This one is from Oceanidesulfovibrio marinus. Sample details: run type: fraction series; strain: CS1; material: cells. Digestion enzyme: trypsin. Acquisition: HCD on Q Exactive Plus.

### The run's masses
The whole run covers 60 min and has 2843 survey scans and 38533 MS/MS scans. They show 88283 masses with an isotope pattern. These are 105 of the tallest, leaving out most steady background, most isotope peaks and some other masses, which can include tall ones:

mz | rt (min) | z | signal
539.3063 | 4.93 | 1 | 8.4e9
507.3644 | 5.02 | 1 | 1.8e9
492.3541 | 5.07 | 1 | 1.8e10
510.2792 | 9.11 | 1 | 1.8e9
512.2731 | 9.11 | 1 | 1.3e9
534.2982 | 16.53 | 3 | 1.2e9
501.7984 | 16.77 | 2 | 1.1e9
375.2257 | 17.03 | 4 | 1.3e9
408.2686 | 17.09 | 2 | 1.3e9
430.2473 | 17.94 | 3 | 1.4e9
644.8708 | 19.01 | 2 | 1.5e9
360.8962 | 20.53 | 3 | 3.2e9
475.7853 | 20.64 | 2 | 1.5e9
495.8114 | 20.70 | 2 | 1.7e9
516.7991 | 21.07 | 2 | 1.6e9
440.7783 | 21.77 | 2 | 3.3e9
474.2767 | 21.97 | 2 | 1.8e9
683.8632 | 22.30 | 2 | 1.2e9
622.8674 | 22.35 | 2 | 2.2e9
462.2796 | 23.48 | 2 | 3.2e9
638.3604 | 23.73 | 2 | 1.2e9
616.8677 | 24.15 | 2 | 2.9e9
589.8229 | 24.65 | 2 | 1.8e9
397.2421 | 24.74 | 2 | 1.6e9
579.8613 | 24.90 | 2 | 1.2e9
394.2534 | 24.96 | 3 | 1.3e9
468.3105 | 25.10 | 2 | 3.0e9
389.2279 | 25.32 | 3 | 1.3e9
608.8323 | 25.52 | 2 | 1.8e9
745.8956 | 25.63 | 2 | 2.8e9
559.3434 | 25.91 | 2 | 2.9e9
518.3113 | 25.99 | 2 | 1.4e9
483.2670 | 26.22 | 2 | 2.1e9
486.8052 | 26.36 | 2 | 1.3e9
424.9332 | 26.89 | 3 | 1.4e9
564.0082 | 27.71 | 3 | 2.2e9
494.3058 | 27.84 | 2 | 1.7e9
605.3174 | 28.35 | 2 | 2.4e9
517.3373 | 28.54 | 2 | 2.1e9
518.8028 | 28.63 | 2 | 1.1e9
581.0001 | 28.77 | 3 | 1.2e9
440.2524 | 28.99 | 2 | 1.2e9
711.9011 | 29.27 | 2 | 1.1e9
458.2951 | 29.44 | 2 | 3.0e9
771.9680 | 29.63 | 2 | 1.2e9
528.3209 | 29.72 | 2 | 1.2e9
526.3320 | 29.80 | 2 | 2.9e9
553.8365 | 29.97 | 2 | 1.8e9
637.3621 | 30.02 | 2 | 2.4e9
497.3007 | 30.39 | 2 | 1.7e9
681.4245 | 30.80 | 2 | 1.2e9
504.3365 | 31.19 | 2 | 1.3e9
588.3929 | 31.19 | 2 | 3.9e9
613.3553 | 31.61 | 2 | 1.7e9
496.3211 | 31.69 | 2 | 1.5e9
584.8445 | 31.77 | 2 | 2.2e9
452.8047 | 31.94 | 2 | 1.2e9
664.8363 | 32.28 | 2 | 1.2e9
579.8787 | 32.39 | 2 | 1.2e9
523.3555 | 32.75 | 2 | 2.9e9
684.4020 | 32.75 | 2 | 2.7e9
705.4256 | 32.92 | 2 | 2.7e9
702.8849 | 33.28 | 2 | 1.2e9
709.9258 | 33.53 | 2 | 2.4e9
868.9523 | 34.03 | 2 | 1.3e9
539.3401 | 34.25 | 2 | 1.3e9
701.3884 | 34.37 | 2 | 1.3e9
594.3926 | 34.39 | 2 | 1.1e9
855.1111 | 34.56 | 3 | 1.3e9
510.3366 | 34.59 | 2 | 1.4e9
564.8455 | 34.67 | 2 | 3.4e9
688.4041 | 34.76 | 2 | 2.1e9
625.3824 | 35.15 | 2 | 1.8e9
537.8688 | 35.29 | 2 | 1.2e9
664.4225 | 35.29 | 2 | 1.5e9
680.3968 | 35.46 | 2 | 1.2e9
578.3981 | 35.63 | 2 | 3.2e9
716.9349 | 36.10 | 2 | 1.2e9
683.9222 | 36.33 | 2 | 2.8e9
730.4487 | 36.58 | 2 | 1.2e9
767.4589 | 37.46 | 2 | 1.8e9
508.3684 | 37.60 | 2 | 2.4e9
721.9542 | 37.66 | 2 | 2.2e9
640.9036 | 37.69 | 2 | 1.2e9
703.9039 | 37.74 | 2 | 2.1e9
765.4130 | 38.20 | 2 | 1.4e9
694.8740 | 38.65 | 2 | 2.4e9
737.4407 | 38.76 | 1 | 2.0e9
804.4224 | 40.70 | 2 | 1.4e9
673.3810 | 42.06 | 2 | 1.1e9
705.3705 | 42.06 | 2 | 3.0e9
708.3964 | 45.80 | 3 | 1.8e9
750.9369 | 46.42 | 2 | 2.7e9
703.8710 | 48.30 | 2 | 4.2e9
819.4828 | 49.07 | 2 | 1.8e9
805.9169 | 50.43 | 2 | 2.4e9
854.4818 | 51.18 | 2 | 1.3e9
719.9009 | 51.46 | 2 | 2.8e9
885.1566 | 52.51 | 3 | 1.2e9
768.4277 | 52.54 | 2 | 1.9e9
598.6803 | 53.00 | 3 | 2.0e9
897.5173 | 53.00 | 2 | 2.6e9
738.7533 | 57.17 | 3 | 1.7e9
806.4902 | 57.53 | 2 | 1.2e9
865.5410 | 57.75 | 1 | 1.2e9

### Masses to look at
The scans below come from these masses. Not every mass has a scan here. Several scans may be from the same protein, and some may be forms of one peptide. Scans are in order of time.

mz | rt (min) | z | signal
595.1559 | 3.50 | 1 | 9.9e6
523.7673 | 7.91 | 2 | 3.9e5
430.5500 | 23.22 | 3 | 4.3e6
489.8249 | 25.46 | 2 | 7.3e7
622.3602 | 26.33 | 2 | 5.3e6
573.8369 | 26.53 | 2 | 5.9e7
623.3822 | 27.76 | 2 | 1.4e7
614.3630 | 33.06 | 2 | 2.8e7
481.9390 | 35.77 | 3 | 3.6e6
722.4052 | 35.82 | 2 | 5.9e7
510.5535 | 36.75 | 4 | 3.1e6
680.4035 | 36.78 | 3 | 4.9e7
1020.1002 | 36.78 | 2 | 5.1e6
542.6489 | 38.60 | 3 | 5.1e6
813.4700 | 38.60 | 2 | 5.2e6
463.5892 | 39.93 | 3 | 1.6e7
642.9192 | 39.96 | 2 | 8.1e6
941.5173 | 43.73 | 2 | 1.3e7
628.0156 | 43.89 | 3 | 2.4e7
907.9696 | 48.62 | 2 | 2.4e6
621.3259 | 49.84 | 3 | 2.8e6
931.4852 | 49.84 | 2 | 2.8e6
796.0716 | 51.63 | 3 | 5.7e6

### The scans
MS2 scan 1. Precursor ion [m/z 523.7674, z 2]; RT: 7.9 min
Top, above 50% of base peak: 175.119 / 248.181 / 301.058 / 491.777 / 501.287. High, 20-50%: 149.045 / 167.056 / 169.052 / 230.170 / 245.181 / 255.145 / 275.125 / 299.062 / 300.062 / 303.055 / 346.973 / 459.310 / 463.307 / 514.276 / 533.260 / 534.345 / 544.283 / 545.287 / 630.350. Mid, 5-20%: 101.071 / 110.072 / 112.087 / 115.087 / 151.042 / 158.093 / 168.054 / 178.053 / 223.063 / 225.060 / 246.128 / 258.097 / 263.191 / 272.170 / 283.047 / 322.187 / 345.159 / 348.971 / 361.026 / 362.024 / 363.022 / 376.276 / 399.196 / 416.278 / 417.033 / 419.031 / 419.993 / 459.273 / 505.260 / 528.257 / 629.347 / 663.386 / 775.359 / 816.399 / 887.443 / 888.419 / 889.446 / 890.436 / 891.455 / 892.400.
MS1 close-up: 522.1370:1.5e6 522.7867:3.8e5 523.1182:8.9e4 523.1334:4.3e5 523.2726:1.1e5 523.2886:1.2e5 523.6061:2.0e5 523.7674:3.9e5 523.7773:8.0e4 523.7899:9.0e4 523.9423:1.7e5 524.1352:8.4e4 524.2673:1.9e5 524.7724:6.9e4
Fragment ions:
m/z 175.119: y1 +R
m/z 272.170: y2 +P
m/z 514.276: y4 +QN
m/z 533.260: b3 +(+229.16)-GMD
m/z 775.359: b5 +QN
m/z 158.093: y1-NH3
m/z 255.145: y2-NH3
m/z 505.260: a3
m/z 101.071: immonium Q
m/z 112.087: immonium R-NH3
m/z 230.170: intact tag
Top candidate: (+229.16)-GMDQNPR
P(correct): 0.85
Alternative assignments: another sequence or form (0.15)
Source protein: Protein-disulfide reductase (DQK91_11705, A0A6P1ZIP4)

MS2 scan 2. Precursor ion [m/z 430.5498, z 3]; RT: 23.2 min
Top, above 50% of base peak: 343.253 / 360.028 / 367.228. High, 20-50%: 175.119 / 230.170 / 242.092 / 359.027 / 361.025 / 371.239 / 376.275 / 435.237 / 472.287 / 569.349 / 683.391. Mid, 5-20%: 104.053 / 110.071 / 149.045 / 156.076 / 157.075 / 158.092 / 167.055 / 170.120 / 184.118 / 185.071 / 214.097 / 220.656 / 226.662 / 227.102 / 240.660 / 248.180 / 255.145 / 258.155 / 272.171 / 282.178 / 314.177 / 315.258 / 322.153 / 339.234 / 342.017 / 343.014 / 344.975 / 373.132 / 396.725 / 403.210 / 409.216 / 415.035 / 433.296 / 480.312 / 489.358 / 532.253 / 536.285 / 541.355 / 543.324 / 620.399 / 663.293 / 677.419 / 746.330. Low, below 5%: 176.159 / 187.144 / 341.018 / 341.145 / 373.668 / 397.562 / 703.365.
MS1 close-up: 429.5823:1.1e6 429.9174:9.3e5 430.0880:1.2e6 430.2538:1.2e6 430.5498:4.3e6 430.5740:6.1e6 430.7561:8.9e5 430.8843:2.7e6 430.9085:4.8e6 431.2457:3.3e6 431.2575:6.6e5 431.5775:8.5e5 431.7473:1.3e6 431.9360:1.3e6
Fragment ions:
m/z 175.119: y1 +R
m/z 272.171: y2 +P
m/z 403.210: y3 +M
m/z 532.253: y4 +E
m/z 663.293: y5 +M
m/z 367.228: b1 +(+229.16)-H
m/z 184.118: b1^2
m/z 480.312: b2 +I
m/z 240.660: b2^2
m/z 314.177: b3^2 +M(+15.99)
m/z 158.092: y1-NH3
m/z 255.145: y2-NH3
m/z 746.330: y6-CH4SO
m/z 339.234: a1
m/z 409.216: parent-CH4SO^3
m/z 104.053: immonium M
m/z 110.071: immonium H
m/z 230.170: intact tag
Top candidate: (+229.16)-HIM(+15.99)MEMPR
P(correct): 0.99
Alternative assignments: n/a
Source protein: Protein-glutamate methylesterase/protein-glutamine glutaminase (cheB, A0A6P1ZIT9)

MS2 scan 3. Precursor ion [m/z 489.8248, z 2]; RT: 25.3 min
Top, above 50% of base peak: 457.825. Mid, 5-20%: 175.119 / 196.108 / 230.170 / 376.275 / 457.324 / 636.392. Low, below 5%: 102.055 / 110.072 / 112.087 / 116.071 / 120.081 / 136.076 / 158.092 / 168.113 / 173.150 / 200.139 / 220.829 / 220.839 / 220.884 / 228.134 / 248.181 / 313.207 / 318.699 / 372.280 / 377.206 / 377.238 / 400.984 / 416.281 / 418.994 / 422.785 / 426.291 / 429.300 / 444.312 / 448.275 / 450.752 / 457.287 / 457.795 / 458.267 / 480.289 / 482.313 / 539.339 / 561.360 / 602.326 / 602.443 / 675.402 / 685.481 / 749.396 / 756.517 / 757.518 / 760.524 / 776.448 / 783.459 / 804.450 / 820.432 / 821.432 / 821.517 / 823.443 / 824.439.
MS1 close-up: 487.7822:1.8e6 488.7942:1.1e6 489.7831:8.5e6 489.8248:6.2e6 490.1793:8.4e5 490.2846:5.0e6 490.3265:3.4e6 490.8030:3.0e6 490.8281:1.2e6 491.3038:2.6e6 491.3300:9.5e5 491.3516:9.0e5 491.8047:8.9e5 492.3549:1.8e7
Fragment ions: none
Top candidate: no confident match

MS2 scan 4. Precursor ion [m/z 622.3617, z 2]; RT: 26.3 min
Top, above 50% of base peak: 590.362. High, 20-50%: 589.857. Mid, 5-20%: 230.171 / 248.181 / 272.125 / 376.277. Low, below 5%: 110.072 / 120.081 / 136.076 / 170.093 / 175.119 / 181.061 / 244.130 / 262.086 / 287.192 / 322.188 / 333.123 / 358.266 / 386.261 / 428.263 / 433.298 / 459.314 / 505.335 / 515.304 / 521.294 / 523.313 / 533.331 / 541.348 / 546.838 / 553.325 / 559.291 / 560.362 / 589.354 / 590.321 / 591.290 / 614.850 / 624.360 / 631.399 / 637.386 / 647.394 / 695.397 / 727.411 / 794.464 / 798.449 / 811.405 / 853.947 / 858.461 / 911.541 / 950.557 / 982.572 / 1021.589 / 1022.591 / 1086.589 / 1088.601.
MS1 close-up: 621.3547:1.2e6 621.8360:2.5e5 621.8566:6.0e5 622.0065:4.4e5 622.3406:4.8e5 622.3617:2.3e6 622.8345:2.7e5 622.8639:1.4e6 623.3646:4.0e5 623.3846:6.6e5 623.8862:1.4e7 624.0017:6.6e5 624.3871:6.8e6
Fragment ions:
m/z 376.277: y1 +K(+229.16)
m/z 523.313: y2 +M(+15.99)
m/z 624.360: y3 +T
m/z 858.461: y5 +FS
m/z 287.192: b1 +(+229.16)-G
m/z 386.261: b2 +V
m/z 533.331: b3 +F
m/z 459.314: y2-CH4SO
m/z 560.362: y3-CH4SO
m/z 647.394: y4-CH4SO
m/z 794.464: y5-CH4SO
m/z 358.266: a2
m/z 505.335: a3
m/z 590.362: parent-CH4SO^2
m/z 120.081: immonium F
m/z 230.171: intact tag
Top candidate: (+229.16)-GVFSTM(+15.99)K(+229.16)
P(correct): 0.90
Alternative assignments: n/a
Source protein: Tetratricopeptide repeat protein (E8L03_09175, A0ABX6NEQ6)

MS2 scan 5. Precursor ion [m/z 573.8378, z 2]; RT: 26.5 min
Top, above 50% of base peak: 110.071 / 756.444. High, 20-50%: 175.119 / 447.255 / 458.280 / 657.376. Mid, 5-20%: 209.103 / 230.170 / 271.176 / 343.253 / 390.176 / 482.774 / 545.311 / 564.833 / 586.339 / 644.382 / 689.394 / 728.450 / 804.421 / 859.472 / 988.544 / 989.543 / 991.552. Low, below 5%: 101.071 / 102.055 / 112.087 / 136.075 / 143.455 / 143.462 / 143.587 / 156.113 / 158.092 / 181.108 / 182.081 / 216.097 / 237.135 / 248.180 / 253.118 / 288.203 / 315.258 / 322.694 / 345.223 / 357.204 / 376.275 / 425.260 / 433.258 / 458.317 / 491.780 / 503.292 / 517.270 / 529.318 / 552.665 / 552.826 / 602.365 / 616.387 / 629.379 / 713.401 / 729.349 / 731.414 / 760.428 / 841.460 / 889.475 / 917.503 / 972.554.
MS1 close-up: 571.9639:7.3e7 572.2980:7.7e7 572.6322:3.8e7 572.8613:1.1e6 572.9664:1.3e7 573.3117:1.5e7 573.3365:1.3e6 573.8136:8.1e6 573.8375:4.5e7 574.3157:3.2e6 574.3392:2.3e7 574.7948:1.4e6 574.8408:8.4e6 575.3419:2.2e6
Fragment ions:
m/z 175.119: y1 +R
m/z 288.203: y2 +I
m/z 503.292: y4 +SQ
m/z 602.365: y5 +V
m/z 689.394: y6 +S
m/z 804.421: y7 +D
m/z 343.253: b1 +(+229.16)-L
m/z 458.280: b2 +D
m/z 545.311: b3 +S
m/z 644.382: b4 +V
m/z 731.414: b5 +S
m/z 859.472: b6 +Q
m/z 972.554: b7 +I
m/z 158.092: y1-NH3
m/z 271.176: y2-NH3
m/z 713.401: b5-H2O
m/z 841.460: b6-H2O
m/z 315.258: a1
m/z 616.387: a4
m/z 564.833: parent-H2O^2
m/z 101.071: immonium Q
m/z 112.087: immonium R-NH3
m/z 230.170: intact tag
Top candidate: (+229.16)-LDSVSQIR
P(correct): 0.99
Alternative assignments: n/a
Source protein: Protein-glutamate methylesterase/protein-glutamine glutaminase (cheB, A0A6P1ZIT9)

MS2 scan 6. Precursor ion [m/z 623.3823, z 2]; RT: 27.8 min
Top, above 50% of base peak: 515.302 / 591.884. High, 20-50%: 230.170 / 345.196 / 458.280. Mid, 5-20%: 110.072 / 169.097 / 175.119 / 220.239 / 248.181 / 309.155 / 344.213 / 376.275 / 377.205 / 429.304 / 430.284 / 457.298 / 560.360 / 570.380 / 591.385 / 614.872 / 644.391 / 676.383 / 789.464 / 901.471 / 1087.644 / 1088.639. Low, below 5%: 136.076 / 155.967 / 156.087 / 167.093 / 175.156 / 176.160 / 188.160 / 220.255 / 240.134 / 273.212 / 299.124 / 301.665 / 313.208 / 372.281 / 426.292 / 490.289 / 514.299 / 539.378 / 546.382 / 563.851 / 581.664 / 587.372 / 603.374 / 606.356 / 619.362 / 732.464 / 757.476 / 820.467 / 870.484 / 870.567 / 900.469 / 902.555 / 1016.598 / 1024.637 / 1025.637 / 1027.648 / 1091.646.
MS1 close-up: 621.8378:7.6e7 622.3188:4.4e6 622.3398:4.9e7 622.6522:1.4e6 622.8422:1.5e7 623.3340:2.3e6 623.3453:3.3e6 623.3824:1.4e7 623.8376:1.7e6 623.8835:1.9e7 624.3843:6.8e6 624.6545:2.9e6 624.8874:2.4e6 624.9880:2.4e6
Fragment ions:
m/z 376.275: y1 +K(+229.16)
m/z 619.362: y4 +GGE
m/z 676.383: y5 +G
m/z 789.464: y6 +L
m/z 902.555: y7 +L
m/z 344.213: b1 +(+229.16)-N
m/z 457.298: b2 +L
m/z 570.380: b3 +L
m/z 870.484: b7
m/z 429.304: a2
m/z 614.872: parent-NH3^2
m/z 230.170: intact tag
Top candidate: (+229.16)-NLLGGGEK(+229.16)
P(correct): 0.99
Alternative assignments: n/a
Source protein: Autotransporter secretion outer membrane protein TamA (E8L03_14910, A0ABX6NHN7)
Probable co-eluting peptide: (+229.16)-M(+15.99)IIGPGGK(+229.16) (2+), giving b2 490.289, y4 587.372, b3 603.374, y5 644.391, y6 757.476, y7 870.567

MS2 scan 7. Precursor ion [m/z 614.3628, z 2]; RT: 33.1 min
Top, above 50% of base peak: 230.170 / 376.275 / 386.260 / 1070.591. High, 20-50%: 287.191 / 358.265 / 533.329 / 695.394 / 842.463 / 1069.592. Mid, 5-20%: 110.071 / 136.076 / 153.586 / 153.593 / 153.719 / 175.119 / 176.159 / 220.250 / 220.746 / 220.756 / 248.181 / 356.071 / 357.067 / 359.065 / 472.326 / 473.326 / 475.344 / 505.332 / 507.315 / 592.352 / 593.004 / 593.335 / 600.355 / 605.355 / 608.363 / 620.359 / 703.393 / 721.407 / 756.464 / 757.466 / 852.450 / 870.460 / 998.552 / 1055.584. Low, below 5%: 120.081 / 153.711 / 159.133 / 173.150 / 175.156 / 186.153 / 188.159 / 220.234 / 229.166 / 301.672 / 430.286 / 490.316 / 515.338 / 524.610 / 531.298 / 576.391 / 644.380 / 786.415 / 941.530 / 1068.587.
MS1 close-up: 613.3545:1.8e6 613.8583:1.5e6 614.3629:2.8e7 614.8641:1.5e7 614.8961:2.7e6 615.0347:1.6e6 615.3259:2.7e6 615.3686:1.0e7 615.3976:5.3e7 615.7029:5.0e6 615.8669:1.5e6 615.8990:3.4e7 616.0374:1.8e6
Relative to scan 4, the neutral mass is about 16.00 Da lighter. Recurring here: scan 4's b1, b2, b3 and y1. Moved by the same mass: scan 4's y2 to 507.315, y3 to 608.363, y5 to 842.463.
Fragment ions:
m/z 376.275: y1 +K(+229.16)
m/z 507.315: y2 +M
m/z 608.363: y3 +T
m/z 695.394: y4 +S
m/z 842.463: y5 +F
m/z 941.530: y6 +V
m/z 287.191: b1 +(+229.16)-G
m/z 386.260: b2 +V
m/z 533.329: b3 +F
m/z 620.359: b4 +S
m/z 721.407: b5 +T
m/z 852.450: b6 +M
m/z 703.393: b5-H2O
m/z 358.265: a2
m/z 505.332: a3
m/z 605.355: parent-H2O^2
m/z 120.081: immonium F
m/z 230.170: intact tag
Top candidate: (+229.16)-GVFSTMK(+229.16)
P(correct): 0.99
Alternative assignments: n/a
Source protein: Tetratricopeptide repeat protein (E8L03_09175, A0ABX6NEQ6)

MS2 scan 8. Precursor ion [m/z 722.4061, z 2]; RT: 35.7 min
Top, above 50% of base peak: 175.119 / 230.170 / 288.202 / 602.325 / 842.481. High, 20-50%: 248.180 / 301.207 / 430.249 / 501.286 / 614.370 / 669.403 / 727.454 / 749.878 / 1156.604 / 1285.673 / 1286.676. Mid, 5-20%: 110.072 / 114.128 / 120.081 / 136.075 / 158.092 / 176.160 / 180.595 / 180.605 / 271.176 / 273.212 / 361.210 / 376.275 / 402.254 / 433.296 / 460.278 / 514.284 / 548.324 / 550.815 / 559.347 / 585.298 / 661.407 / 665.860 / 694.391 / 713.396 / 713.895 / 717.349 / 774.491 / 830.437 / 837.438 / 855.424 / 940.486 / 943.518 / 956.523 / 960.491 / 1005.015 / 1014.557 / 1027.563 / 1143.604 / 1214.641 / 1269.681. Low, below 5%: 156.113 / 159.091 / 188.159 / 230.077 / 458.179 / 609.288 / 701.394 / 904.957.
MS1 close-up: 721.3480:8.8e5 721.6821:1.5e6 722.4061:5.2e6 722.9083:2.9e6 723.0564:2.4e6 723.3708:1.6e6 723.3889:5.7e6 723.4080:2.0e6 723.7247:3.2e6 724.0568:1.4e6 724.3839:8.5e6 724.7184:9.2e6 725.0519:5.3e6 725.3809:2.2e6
Fragment ions:
m/z 175.119: y1 +R
m/z 288.202: y2 +I
m/z 602.325: y5 +NAE
m/z 717.349: y6 +D
m/z 830.437: y7 +L
m/z 943.518: y8 +L
m/z 1014.557: y9 +A
m/z 1143.604: y10 +E
m/z 301.207: b1 +(+229.16)-A
m/z 430.249: b2 +E
m/z 501.286: b3 +A
m/z 614.370: b4 +L
m/z 727.454: b5 +L
m/z 842.481: b6 +D
m/z 956.523: b7 +N
m/z 1027.563: b8 +A
m/z 1156.604: b9 +E
m/z 1269.681: b10 +I
m/z 158.092: y1-NH3
m/z 271.176: y2-NH3
m/z 585.298: y5-NH3
m/z 273.212: a1
m/z 402.254: a2
m/z 713.396: parent-H2O^2
m/z 713.895: parent-NH3^2
m/z 230.077: int(DN)
m/z 230.170: intact tag
Top candidate: (+229.16)-AEALLDNAEIR
P(correct): 0.99
Alternative assignments: n/a
Source protein: ABC transporter ATP-binding protein (E8L03_13500, A0ABX6NH04)

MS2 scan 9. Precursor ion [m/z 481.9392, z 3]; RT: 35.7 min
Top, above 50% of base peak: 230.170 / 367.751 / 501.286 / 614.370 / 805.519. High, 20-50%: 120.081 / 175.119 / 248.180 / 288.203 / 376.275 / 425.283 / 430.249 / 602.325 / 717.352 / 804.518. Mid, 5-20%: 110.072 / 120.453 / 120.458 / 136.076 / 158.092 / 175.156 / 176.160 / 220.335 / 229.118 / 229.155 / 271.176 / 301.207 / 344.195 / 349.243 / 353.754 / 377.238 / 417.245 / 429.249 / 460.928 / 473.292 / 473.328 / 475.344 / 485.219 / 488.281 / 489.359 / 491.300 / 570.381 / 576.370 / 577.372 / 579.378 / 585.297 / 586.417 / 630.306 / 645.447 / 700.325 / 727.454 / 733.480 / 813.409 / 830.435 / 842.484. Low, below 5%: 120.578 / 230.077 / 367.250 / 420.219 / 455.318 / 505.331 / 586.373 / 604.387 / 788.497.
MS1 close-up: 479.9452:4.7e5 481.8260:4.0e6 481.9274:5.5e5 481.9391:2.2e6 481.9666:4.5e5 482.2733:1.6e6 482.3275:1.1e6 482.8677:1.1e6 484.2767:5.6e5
The same neutral mass as scan 8, at another charge and at about the same time. Recurring here: that scan's b4, b5, b6, y1, y2, y5, y6 and y7.
Fragment ions:
m/z 175.119: y1 +R
m/z 288.203: y2 +I
m/z 417.245: y3 +E
m/z 488.281: y4 +A
m/z 602.325: y5 +N
m/z 717.352: y6 +D
m/z 830.435: y7 +L
m/z 301.207: b1 +(+229.16)-A
m/z 430.249: b2 +E
m/z 501.286: b3 +A
m/z 614.370: b4 +L
m/z 727.454: b5 +L
m/z 842.484: b6 +D
m/z 158.092: y1-NH3
m/z 271.176: y2-NH3
m/z 585.297: y5-NH3
m/z 700.325: y6-NH3
m/z 813.409: y7-NH3
m/z 473.292: a3
m/z 586.373: a4
m/z 230.170: intact tag
Top candidate: (+229.16)-AEALLDNAEIR
P(correct): 0.99
Alternative assignments: n/a
Source protein: ABC transporter ATP-binding protein (E8L03_13500, A0ABX6NH04)

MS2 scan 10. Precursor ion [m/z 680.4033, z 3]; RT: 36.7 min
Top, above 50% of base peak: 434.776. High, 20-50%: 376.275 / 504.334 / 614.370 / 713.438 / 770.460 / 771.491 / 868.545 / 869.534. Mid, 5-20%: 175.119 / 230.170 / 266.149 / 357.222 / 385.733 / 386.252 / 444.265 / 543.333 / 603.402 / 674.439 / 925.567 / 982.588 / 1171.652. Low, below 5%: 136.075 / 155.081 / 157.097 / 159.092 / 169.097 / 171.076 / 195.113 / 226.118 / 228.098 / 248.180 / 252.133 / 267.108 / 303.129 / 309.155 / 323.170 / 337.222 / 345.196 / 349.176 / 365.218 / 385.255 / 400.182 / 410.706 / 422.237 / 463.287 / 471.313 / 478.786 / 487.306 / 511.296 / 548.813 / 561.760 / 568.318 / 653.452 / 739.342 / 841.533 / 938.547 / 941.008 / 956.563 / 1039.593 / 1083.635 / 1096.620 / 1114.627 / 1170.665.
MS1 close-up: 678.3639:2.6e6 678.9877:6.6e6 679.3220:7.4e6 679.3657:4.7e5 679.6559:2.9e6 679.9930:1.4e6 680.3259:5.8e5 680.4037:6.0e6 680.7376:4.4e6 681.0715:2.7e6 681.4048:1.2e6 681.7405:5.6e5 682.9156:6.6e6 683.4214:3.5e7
Fragment ions:
m/z 376.275: y1 +K(+229.16)
m/z 504.334: y2 +Q
m/z 603.402: y3 +V
m/z 674.439: y4 +A
m/z 771.491: y5 +P
m/z 386.252: y5^2
m/z 868.545: y6 +P
m/z 434.776: y6^2
m/z 925.567: y7 +G
m/z 463.287: y7^2
m/z 982.588: y8 +G
m/z 1083.635: y9 +T
m/z 1170.665: y10 +S
m/z 345.196: b1 +(+229.16)-D
m/z 444.265: b2 +V
m/z 543.333: b3 +V
m/z 614.370: b4 +A
m/z 713.438: b5 +V
m/z 770.460: b6 +G
m/z 869.534: b7 +V
m/z 956.563: b8 +S
m/z 1114.627: b10 +TG
m/z 1171.652: b11 +G
m/z 487.306: y2-NH3
m/z 938.547: b8-H2O
m/z 1039.593: b9-H2O
m/z 1096.620: b10-H2O
m/z 841.533: a7
m/z 155.081: int(GP)
m/z 157.097: int(VG)
m/z 169.097: int(PA)
m/z 195.113: int(PP)
m/z 252.133: int(GPP)
m/z 266.149: int(PPA)
m/z 303.129: int(STGG)
m/z 309.155: int(GGPP)
m/z 323.170: int(GPPA)
m/z 365.218: int(PPAV)
m/z 230.170: intact tag
Top candidate: (+229.16)-DVVAVGVSTGGPPAVQK(+229.16)
P(correct): 0.99
Alternative assignments: n/a
Source protein: Protein-glutamate methylesterase/protein-glutamine glutaminase (cheB, A0A6P1ZIT9)

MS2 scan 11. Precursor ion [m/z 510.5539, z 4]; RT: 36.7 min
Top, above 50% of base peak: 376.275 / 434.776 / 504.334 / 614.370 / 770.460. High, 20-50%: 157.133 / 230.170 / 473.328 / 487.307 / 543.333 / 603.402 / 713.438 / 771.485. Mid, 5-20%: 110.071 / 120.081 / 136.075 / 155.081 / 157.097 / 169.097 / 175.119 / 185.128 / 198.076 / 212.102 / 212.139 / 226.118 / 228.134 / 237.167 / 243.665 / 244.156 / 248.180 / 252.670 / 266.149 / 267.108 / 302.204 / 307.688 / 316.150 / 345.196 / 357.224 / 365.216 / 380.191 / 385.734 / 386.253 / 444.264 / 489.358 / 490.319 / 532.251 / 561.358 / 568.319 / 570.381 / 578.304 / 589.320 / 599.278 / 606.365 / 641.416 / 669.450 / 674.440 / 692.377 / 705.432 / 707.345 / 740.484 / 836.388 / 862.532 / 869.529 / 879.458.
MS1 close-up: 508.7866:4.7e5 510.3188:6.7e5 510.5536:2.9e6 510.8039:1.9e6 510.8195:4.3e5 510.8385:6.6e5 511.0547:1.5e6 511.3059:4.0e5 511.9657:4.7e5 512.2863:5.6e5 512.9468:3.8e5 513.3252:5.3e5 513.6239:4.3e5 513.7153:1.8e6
The same neutral mass as scan 10, at another charge and at about the same time. Shared peaks include that scan's b7, y1, y2, y3, y4, y5, y5^2 and y6^2.
Fragment ions:
m/z 376.275: y1 +K(+229.16)
m/z 504.334: y2 +Q
m/z 252.670: y2^2
m/z 603.402: y3 +V
m/z 302.204: y3^2
m/z 674.440: y4 +A
m/z 771.485: y5 +P
m/z 386.253: y5^2
m/z 434.776: y6^2 +P
m/z 345.196: b1 +(+229.16)-D
m/z 444.264: b2 +V
m/z 543.333: b3 +V
m/z 614.370: b4 +A
m/z 713.438: b5 +V
m/z 770.460: b6 +G
m/z 869.529: b7 +V
m/z 487.307: y2-NH3
m/z 244.156: y2-NH3^2
m/z 155.081: int(GP)
m/z 157.097: int(VG)
m/z 169.097: int(PA)
m/z 212.102: int(GGP)
m/z 228.134: int(VQ)
m/z 266.149: int(PPA)
m/z 365.216: int(PPAV)
m/z 230.170: intact tag
Top candidate: (+229.16)-DVVAVGVSTGGPPAVQK(+229.16)
P(correct): 0.99
Alternative assignments: n/a
Source protein: Protein-glutamate methylesterase/protein-glutamine glutaminase (cheB, A0A6P1ZIT9)

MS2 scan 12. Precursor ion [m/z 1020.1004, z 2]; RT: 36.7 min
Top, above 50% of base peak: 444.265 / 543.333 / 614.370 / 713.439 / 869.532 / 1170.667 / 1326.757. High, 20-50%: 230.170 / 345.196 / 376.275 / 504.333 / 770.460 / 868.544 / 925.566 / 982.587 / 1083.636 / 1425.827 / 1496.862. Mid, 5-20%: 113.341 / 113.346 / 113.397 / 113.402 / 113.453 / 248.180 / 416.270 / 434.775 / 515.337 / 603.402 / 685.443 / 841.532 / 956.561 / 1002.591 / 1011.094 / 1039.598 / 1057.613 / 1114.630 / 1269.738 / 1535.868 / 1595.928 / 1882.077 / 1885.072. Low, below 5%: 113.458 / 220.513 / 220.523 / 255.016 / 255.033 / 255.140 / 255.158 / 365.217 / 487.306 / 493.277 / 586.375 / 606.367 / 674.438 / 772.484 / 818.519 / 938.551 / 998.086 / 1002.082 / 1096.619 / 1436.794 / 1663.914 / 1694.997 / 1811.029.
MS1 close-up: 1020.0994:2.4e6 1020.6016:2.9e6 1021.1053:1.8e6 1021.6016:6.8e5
Same neutral mass as scan 11, at another charge and at about the same time. The peaks in common include that scan's b4, b5, b6, b7, y1, y2, y3 and y4.
Fragment ions:
m/z 376.275: y1 +K(+229.16)
m/z 504.333: y2 +Q
m/z 603.402: y3 +V
m/z 674.438: y4 +A
m/z 868.544: y6 +PP
m/z 925.566: y7 +G
m/z 982.587: y8 +G
m/z 1083.636: y9 +T
m/z 1170.667: y10 +S
m/z 1269.738: y11 +V
m/z 1326.757: y12 +G
m/z 1425.827: y13 +V
m/z 1496.862: y14 +A
m/z 1595.928: y15 +V
m/z 1694.997: y16 +V
m/z 345.196: b1 +(+229.16)-D
m/z 444.265: b2 +V
m/z 543.333: b3 +V
m/z 614.370: b4 +A
m/z 713.439: b5 +V
m/z 770.460: b6 +G
m/z 869.532: b7 +V
m/z 956.561: b8 +S
m/z 1057.613: b9 +T
m/z 1114.630: b10 +G
m/z 1436.794: b14
m/z 1535.868: b15 +V
m/z 1663.914: b16 +Q
m/z 487.306: y2-NH3
m/z 586.375: y3-NH3
m/z 938.551: b8-H2O
m/z 1039.598: b9-H2O
m/z 1096.619: b10-H2O
m/z 416.270: a2
m/z 515.337: a3
m/z 685.443: a5
m/z 841.532: a7
m/z 1011.094: parent-H2O^2
m/z 365.217: int(PPAV)
m/z 493.277: int(PPAVQ)
m/z 230.170: intact tag
Top candidate: (+229.16)-DVVAVGVSTGGPPAVQK(+229.16)
P(correct): 0.99
Alternative assignments: n/a
Source protein: Protein-glutamate methylesterase/protein-glutamine glutaminase (cheB, A0A6P1ZIT9)

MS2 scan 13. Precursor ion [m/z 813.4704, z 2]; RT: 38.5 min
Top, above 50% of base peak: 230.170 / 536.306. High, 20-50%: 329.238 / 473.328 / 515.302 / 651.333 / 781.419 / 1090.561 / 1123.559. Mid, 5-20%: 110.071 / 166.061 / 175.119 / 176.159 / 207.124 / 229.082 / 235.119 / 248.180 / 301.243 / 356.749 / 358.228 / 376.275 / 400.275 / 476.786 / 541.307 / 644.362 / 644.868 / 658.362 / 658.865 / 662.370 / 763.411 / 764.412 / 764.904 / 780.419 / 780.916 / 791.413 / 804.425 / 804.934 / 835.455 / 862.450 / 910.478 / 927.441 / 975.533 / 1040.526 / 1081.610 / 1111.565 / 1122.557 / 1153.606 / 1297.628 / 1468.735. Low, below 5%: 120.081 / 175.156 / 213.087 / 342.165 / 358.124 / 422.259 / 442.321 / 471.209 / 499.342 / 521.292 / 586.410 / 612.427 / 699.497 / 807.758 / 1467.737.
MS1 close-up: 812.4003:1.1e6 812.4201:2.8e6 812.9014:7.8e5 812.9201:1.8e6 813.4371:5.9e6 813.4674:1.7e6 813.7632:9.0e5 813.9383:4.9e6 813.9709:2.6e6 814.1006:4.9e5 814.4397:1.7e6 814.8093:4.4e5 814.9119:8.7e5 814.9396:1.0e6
Fragment ions:
m/z 376.275: y1 +K(+229.16)
m/z 473.328: y2 +P
m/z 586.410: y3 +I
m/z 699.497: y4 +I
m/z 358.228: b1 +(+229.16)-Q
m/z 521.292: b2 +Y
m/z 927.441: b5 +YQD
m/z 1040.526: b6 +I
m/z 1153.606: b7 +I
m/z 230.170: intact tag
Top candidate: (+229.16)-QYYQDIIPK(+229.16)
P(correct): 0.90
Alternative assignments: n/a
Source protein: Asparagine synthetase domain-containing protein (E8L03_10765, A0ABX6NFJ5)

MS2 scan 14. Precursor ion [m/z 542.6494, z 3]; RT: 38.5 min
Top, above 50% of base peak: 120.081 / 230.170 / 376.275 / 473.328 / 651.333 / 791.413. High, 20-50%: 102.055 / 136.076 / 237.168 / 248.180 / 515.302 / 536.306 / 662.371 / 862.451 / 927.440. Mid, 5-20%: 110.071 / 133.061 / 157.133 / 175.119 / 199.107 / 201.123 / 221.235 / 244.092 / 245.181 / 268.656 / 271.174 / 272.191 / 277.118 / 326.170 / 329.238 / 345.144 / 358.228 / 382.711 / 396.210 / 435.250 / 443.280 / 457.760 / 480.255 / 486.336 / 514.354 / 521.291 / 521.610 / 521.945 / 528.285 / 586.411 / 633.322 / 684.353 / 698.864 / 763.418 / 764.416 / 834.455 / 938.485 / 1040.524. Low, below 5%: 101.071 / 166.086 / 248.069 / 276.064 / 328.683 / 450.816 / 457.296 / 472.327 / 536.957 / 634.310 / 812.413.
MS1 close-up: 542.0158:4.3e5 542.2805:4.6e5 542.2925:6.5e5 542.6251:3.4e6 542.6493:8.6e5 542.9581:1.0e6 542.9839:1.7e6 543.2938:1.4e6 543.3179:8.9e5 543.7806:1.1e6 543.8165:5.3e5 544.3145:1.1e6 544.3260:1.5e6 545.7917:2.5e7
Same neutral mass as scan 13, at another charge and at about the same time. The peaks in common include scan 13's b1, b2, b5, b6, y1, y2 and y3.
Fragment ions:
m/z 376.275: y1 +K(+229.16)
m/z 473.328: y2 +P
m/z 237.168: y2^2
m/z 586.411: y3 +I
m/z 358.228: b1 +(+229.16)-Q
m/z 521.291: b2 +Y
m/z 684.353: b3 +Y
m/z 812.413: b4 +Q
m/z 927.440: b5 +D
m/z 1040.524: b6 +I
m/z 101.071: immonium Q
m/z 136.076: immonium Y
m/z 230.170: intact tag
Top candidate: (+229.16)-QYYQDIIPK(+229.16)
P(correct): 0.99
Alternative assignments: n/a
Source protein: Asparagine synthetase domain-containing protein (E8L03_10765, A0ABX6NFJ5)

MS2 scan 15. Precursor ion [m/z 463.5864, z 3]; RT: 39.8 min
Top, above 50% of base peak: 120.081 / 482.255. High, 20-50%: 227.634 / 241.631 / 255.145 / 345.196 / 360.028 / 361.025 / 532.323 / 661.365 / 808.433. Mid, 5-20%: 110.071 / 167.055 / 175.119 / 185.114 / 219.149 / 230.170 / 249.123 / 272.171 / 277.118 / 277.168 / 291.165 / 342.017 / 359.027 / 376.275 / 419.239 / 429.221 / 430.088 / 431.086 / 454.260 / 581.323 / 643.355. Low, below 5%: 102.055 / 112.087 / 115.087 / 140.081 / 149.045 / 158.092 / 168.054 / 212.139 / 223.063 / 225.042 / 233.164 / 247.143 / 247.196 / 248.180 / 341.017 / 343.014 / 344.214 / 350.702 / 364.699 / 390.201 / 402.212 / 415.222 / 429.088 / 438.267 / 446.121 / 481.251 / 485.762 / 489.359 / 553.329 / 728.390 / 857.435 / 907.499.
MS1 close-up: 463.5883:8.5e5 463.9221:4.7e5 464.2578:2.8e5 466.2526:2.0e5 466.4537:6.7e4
Fragment ions:
m/z 175.119: y1 +R
m/z 272.171: y2 +P
m/z 419.239: y3 +F
m/z 532.323: y4 +L
m/z 661.365: y5 +E
m/z 808.433: y6 +F
m/z 907.499: y7 +V
m/z 345.196: b1 +(+229.16)-D
m/z 482.255: b2 +H
m/z 241.631: b2^2
m/z 581.323: b3 +V
m/z 291.165: b3^2
m/z 728.390: b4 +F
m/z 364.699: b4^2
m/z 857.435: b5 +E
m/z 429.221: b5^2
m/z 485.762: b6^2 +L
m/z 158.092: y1-NH3
m/z 255.145: y2-NH3
m/z 402.212: y3-NH3
m/z 643.355: y5-H2O
m/z 553.329: a3
m/z 219.149: int(VF-CO)
m/z 247.143: int(VF)
m/z 249.123: int(FE-CO)
m/z 277.118: int(FE)
m/z 390.201: int(FEL)
m/z 102.055: immonium E
m/z 110.071: immonium H
m/z 112.087: immonium R-NH3
m/z 120.081: immonium F
m/z 230.170: intact tag
Top candidate: (+229.16)-DHVFELFPR
P(correct): 0.90
Alternative assignments: n/a
Source protein: ABC transporter ATP-binding protein (E8L03_13500, A0ABX6NH04)

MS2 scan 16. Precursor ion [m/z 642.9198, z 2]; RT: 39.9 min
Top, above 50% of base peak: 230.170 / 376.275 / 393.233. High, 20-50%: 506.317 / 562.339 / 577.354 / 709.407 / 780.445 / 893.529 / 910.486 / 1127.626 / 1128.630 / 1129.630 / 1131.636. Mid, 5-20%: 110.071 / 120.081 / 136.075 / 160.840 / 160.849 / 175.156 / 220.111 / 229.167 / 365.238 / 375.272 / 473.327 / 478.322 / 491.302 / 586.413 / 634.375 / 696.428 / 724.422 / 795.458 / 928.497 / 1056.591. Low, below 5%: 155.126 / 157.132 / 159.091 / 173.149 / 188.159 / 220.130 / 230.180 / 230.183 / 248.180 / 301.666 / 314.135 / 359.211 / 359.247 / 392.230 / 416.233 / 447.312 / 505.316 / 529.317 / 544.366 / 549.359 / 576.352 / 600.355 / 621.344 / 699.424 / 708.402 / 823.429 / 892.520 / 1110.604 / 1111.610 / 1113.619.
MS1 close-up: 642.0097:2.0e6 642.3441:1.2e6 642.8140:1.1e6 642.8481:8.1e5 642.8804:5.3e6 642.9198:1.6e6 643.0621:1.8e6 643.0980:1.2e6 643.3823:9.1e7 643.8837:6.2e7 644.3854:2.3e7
Fragment ions:
m/z 376.275: y1 +K(+229.16)
m/z 586.413: y3 +PL
m/z 416.233: b2 +(+229.16)-AD
m/z 529.317: b3 +I
m/z 600.355: b4 +A
m/z 699.424: b5 +V
m/z 359.247: y1-NH3
m/z 230.170: intact tag
Top candidate: (+229.16)-ADIAVPLK(+229.16)
P(correct): 0.40
Alternative assignments: another sequence or form (0.60)
Source protein: Autotransporter secretion outer membrane protein TamA (E8L03_14910, A0ABX6NHN7), if the peptide is right
Probable co-eluting peptide: (+229.16)-YLAFADK(+229.16) (2+), giving y2 491.302, b2 506.317, y3 562.339, b3 577.354, y4 709.407, b4 724.422, y5 780.445, b5 795.458, y6 893.529, b6 910.486

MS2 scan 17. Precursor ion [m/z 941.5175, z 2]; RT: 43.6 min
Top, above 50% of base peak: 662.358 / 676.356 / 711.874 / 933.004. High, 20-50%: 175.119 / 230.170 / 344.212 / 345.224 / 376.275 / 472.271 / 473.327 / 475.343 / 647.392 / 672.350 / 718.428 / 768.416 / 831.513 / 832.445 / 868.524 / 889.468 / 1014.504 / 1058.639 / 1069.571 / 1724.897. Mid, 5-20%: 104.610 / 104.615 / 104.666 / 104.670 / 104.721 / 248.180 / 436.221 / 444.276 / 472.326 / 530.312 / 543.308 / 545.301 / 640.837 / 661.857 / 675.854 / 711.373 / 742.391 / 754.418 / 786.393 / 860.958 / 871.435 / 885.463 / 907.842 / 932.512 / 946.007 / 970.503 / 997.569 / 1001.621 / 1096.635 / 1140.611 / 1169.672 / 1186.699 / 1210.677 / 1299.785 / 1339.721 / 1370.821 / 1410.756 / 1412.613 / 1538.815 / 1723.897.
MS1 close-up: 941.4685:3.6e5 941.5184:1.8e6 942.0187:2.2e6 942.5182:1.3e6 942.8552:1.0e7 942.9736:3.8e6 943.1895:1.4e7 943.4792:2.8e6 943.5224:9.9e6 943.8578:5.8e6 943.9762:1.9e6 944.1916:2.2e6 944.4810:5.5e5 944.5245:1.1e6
Fragment ions:
m/z 175.119: y1 +R
m/z 345.224: y3 +VA
m/z 545.301: y5 +AE
m/z 868.524: y8 +PLL
m/z 997.569: y9 +E
m/z 1096.635: y10 +V
m/z 1210.677: y11 +N
m/z 1339.721: y12 +E
m/z 1410.756: y13 +A
m/z 1538.815: y14 +Q
m/z 344.212: b1 +(+229.16)-N
m/z 472.271: b2 +Q
m/z 543.308: b3 +A
m/z 672.350: b4 +E
m/z 786.393: b5 +N
m/z 885.463: b6 +V
m/z 1014.504: b7 +E
m/z 661.857: y12-NH3^2
m/z 444.276: a2
m/z 932.512: parent-H2O^2
m/z 933.004: parent-NH3^2
m/z 230.170: intact tag
Top candidate: (+229.16)-NQAENVEPLLAEVAR
P(correct): 0.99
Alternative assignments: n/a
Source protein: Asparagine synthetase domain-containing protein (E8L03_10765, A0ABX6NFJ5)

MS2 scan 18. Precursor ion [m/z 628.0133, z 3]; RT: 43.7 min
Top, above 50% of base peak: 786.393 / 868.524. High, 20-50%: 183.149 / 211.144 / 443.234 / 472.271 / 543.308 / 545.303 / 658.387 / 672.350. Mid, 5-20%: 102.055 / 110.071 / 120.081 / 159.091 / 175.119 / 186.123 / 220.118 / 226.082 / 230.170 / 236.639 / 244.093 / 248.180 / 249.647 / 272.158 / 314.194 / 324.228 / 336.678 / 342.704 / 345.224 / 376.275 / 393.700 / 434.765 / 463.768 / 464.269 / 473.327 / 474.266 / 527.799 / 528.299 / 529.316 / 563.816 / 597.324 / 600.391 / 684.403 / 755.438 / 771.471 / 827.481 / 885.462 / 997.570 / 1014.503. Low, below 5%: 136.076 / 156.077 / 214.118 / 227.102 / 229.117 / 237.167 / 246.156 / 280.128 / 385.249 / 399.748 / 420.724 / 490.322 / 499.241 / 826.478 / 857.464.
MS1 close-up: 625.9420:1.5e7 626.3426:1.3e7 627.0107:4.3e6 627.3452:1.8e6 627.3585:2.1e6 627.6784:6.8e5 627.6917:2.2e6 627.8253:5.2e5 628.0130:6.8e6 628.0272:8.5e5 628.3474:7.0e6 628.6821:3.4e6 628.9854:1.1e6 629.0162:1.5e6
Same neutral mass as scan 17, at another charge and at about the same time. Shared peaks include that scan's b5, b6, b7, y1, y3, y5, y8 and y9.
Fragment ions:
m/z 175.119: y1 +R
m/z 246.156: y2 +A
m/z 345.224: y3 +V
m/z 474.266: y4 +E
m/z 545.303: y5 +A
m/z 658.387: y6 +L
m/z 771.471: y7 +L
m/z 868.524: y8 +P
m/z 434.765: y8^2
m/z 997.570: y9 +E
m/z 472.271: b2 +(+229.16)-NQ
m/z 543.308: b3 +A
m/z 672.350: b4 +E
m/z 786.393: b5 +N
m/z 885.462: b6 +V
m/z 1014.503: b7 +E
m/z 597.324: y11-NH3^2
m/z 857.464: a6
m/z 183.149: int(PL-CO)
m/z 186.123: int(NV-CO)
m/z 211.144: int(PL)
m/z 214.118: int(NV)
m/z 226.082: int(EN-H2O)
m/z 227.102: int(EP)
m/z 229.117: int(VE)
m/z 244.093: int(EN)
m/z 324.228: int(PLL)
m/z 102.055: immonium E
m/z 230.170: intact tag
Top candidate: (+229.16)-NQAENVEPLLAEVAR
P(correct): 0.99
Alternative assignments: n/a
Source protein: Asparagine synthetase domain-containing protein (E8L03_10765, A0ABX6NFJ5)

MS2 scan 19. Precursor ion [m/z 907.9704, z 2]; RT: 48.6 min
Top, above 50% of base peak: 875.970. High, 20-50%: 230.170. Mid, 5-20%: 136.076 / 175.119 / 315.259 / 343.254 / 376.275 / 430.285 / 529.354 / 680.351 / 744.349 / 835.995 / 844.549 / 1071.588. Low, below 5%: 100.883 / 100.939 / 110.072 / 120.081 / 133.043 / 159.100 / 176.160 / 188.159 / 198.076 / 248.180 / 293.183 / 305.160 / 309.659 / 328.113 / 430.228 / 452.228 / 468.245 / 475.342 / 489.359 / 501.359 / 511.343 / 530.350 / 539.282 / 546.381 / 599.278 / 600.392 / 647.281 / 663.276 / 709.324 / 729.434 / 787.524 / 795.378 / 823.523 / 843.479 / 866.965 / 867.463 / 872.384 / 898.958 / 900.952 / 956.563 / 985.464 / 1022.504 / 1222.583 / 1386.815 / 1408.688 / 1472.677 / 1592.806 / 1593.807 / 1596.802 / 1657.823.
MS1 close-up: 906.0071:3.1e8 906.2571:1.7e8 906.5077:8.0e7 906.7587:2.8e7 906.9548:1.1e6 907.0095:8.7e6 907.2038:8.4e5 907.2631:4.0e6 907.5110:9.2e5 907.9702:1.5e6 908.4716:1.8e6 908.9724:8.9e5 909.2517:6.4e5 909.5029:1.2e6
Fragment ions:
m/z 175.119: y1 +R
m/z 744.349: y6
m/z 1472.677: y13
m/z 343.254: b1 +(+229.16)-L
m/z 430.285: b2 +S
m/z 529.354: b3 +V
m/z 600.392: b4 +A
m/z 729.434: b5 +E
m/z 843.479: b6 +N
m/z 956.563: b7 +L
m/z 1071.588: b8 +D
m/z 305.160: y2-NH3
m/z 452.228: y3-NH3
m/z 680.351: y6-CH4SO
m/z 795.378: y7-CH4SO
m/z 1022.504: y9-CH4SO
m/z 1222.583: y11-CH4SO
m/z 1408.688: y13-CH4SO
m/z 511.343: b3-H2O
m/z 315.259: a1
m/z 501.359: a3
m/z 875.970: parent-CH4SO^2
m/z 898.958: parent-H2O^2
m/z 120.081: immonium F
m/z 230.170: intact tag
Top candidate: (+229.16)-LSVAENLDM(+15.99)GAFFR
P(correct): 0.99
Alternative assignments: n/a
Source protein: ABC transporter ATP-binding protein (E8L03_13500, A0ABX6NH04)

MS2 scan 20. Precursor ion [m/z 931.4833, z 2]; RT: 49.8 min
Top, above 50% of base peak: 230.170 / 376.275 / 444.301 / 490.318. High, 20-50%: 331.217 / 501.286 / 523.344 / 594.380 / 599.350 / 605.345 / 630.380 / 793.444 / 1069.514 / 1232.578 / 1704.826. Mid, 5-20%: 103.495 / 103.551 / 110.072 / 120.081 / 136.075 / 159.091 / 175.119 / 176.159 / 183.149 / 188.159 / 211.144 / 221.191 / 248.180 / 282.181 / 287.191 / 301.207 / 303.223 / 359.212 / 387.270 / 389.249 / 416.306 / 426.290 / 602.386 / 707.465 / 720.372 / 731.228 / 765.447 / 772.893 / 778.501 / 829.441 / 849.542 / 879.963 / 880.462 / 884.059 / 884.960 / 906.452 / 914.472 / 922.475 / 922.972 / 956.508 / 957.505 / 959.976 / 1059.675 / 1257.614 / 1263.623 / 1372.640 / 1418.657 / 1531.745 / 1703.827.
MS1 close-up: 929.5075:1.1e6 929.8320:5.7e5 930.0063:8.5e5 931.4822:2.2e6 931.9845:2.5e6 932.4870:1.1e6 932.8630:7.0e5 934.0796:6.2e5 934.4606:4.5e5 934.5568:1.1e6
Fragment ions:
m/z 376.275: y1 +K(+229.16)
m/z 490.318: y2 +N
m/z 605.345: y3 +D
m/z 720.372: y4 +D
m/z 906.452: y5 +W
m/z 1069.514: y6 +Y
m/z 1232.578: y7 +Y
m/z 1418.657: y8 +W
m/z 1531.745: y9 +L
m/z 331.217: b1 +(+229.16)-T
m/z 444.301: b2 +L
m/z 630.380: b3 +W
m/z 793.444: b4 +Y
m/z 956.508: b5 +Y
m/z 1257.614: b7 +WD
m/z 1372.640: b8 +D
m/z 426.290: b2-H2O
m/z 303.223: a1
m/z 416.306: a2
m/z 602.386: a3
m/z 765.447: a4
m/z 922.475: parent-H2O^2
m/z 922.972: parent-NH3^2
m/z 136.075: immonium Y
m/z 159.091: immonium W
m/z 230.170: intact tag
m/z 957.505: b5 iso1
Top candidate: (+229.16)-TLWYYWDDNK(+229.16)
P(correct): 0.99
Alternative assignments: n/a
Source protein: Asparagine synthetase domain-containing protein (E8L03_10765, A0ABX6NFJ5)

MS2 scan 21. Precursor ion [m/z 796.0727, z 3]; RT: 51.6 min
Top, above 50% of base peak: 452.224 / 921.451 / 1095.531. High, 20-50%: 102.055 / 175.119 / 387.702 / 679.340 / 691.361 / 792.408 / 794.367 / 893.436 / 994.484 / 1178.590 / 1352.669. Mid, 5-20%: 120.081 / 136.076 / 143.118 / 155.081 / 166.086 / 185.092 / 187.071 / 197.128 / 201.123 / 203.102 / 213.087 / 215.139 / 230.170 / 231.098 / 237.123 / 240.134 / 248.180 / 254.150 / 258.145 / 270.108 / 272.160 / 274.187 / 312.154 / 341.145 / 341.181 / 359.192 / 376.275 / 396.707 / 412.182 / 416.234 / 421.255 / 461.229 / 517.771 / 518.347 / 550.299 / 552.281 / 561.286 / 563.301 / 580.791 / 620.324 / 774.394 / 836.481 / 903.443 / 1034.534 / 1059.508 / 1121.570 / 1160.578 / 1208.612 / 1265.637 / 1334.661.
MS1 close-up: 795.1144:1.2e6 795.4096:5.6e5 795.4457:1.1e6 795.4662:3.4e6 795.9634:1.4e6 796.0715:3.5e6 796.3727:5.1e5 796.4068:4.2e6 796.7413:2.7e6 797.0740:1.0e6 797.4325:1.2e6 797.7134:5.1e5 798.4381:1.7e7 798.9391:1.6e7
Fragment ions:
m/z 175.119: y1 +R
m/z 274.187: y2 +V
m/z 421.255: y3 +F
m/z 550.299: y4 +E
m/z 679.340: y5 +E
m/z 794.367: y6 +D
m/z 893.436: y7 +V
m/z 994.484: y8 +T
m/z 1095.531: y9 +T
m/z 1208.612: y10 +L
m/z 1265.637: y11 +G
m/z 1352.669: y12 +S
m/z 416.234: b2 +(+229.16)-AD
m/z 563.301: b3 +F
m/z 620.324: b4 +G
m/z 691.361: b5 +A
m/z 792.408: b6 +T
m/z 921.451: b7 +E
m/z 1034.534: b8 +I
m/z 1121.570: b9 +S
m/z 1178.590: b10 +G
m/z 1334.661: y12-H2O
m/z 774.394: b6-H2O
m/z 903.443: b7-H2O
m/z 1160.578: b10-H2O
m/z 185.092: int(TT-H2O)
m/z 197.128: int(LT-H2O)
m/z 201.123: int(IS)
m/z 203.102: int(TT)
m/z 213.087: int(TE-H2O)
m/z 215.139: int(LT)
m/z 231.098: int(TE)
m/z 240.134: int(ISG-H2O)
m/z 254.150: int(GLT-H2O)
m/z 258.145: int(ISG)
m/z 272.160: int(GLT)
m/z 359.192: int(SGLT)
m/z 102.055: immonium E
m/z 120.081: immonium F
m/z 230.170: intact tag
Top candidate: (+229.16)-ADFGATEISGLTTVDEEFVR
P(correct): 0.99
Alternative assignments: n/a
Source protein: Autotransporter secretion outer membrane protein TamA (E8L03_14910, A0ABX6NHN7)

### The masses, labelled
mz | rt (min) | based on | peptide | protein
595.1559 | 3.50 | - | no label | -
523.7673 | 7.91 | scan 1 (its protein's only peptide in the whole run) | (+229.16)-GMDQNPR | Protein-disulfide reductase (A0A6P1ZIP4) (rests on one peptide)
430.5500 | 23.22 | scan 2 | (+229.16)-HIM(+15.99)MEMPR | cheB
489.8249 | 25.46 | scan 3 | no label | -
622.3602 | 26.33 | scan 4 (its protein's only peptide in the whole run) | (+229.16)-GVFSTM(+15.99)K(+229.16) | Tetratricopeptide repeat protein (A0ABX6NEQ6) (rests on one peptide)
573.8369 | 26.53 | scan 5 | (+229.16)-LDSVSQIR | cheB
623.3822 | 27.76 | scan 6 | (+229.16)-NLLGGGEK(+229.16) | Autotransporter secretion outer membrane protein TamA (A0ABX6NHN7)
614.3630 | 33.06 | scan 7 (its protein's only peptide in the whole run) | (+229.16)-GVFSTMK(+229.16) | Tetratricopeptide repeat protein (A0ABX6NEQ6) (rests on one peptide)
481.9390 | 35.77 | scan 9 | (+229.16)-AEALLDNAEIR | ABC transporter ATP-binding protein (A0ABX6NH04)
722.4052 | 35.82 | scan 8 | (+229.16)-AEALLDNAEIR | ABC transporter ATP-binding protein (A0ABX6NH04)
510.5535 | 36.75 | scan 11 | (+229.16)-DVVAVGVSTGGPPAVQK(+229.16) | cheB
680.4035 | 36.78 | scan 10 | (+229.16)-DVVAVGVSTGGPPAVQK(+229.16) | cheB
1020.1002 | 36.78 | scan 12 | (+229.16)-DVVAVGVSTGGPPAVQK(+229.16) | cheB
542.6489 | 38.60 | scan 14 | (+229.16)-QYYQDIIPK(+229.16) | Asparagine synthetase domain-containing protein (A0ABX6NFJ5)
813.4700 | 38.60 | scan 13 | (+229.16)-QYYQDIIPK(+229.16) | Asparagine synthetase domain-containing protein (A0ABX6NFJ5)
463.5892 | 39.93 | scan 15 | (+229.16)-DHVFELFPR | ABC transporter ATP-binding protein (A0ABX6NH04)
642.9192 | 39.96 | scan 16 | (+229.16)-ADIAVPLK(+229.16) (only a guess) | Autotransporter secretion outer membrane protein TamA (A0ABX6NHN7), if the peptide is right
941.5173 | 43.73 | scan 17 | (+229.16)-NQAENVEPLLAEVAR | Asparagine synthetase domain-containing protein (A0ABX6NFJ5)
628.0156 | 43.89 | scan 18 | (+229.16)-NQAENVEPLLAEVAR | Asparagine synthetase domain-containing protein (A0ABX6NFJ5)
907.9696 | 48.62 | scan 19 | (+229.16)-LSVAENLDM(+15.99)GAFFR | ABC transporter ATP-binding protein (A0ABX6NH04)
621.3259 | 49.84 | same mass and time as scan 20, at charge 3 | (+229.16)-TLWYYWDDNK(+229.16) | Asparagine synthetase domain-containing protein (A0ABX6NFJ5)
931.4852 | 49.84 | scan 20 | (+229.16)-TLWYYWDDNK(+229.16) | Asparagine synthetase domain-containing protein (A0ABX6NFJ5)
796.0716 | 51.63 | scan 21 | (+229.16)-ADFGATEISGLTTVDEEFVR | Autotransporter secretion outer membrane protein TamA (A0ABX6NHN7)

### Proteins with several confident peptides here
- Scans 2, 5, 10, 11 and 12: 3 peptides of Protein-glutamate methylesterase/protein-glutamine glutaminase (cheB, A0A6P1ZIT9). These scans cover residues 74-81, 171-187 and 218-225 of its 359 residues.
- Scans 6 and 21: 2 peptides of Autotransporter secretion outer membrane protein TamA (E8L03_14910, A0ABX6NHN7). These scans cover residues 216-235 and 317-324 of its 616 residues. Scan 16 may belong here too.
- Scans 8, 9, 15 and 19: 3 peptides of ABC transporter ATP-binding protein (E8L03_13500, A0ABX6NH04). These scans cover residues 101-114, 125-133 and 229-239 of its 245 residues.
- Scans 13, 14, 17, 18 and 20: 3 peptides of Asparagine synthetase domain-containing protein (E8L03_10765, A0ABX6NFJ5). These scans cover residues 11-25, 98-107 and 177-185 of its 561 residues.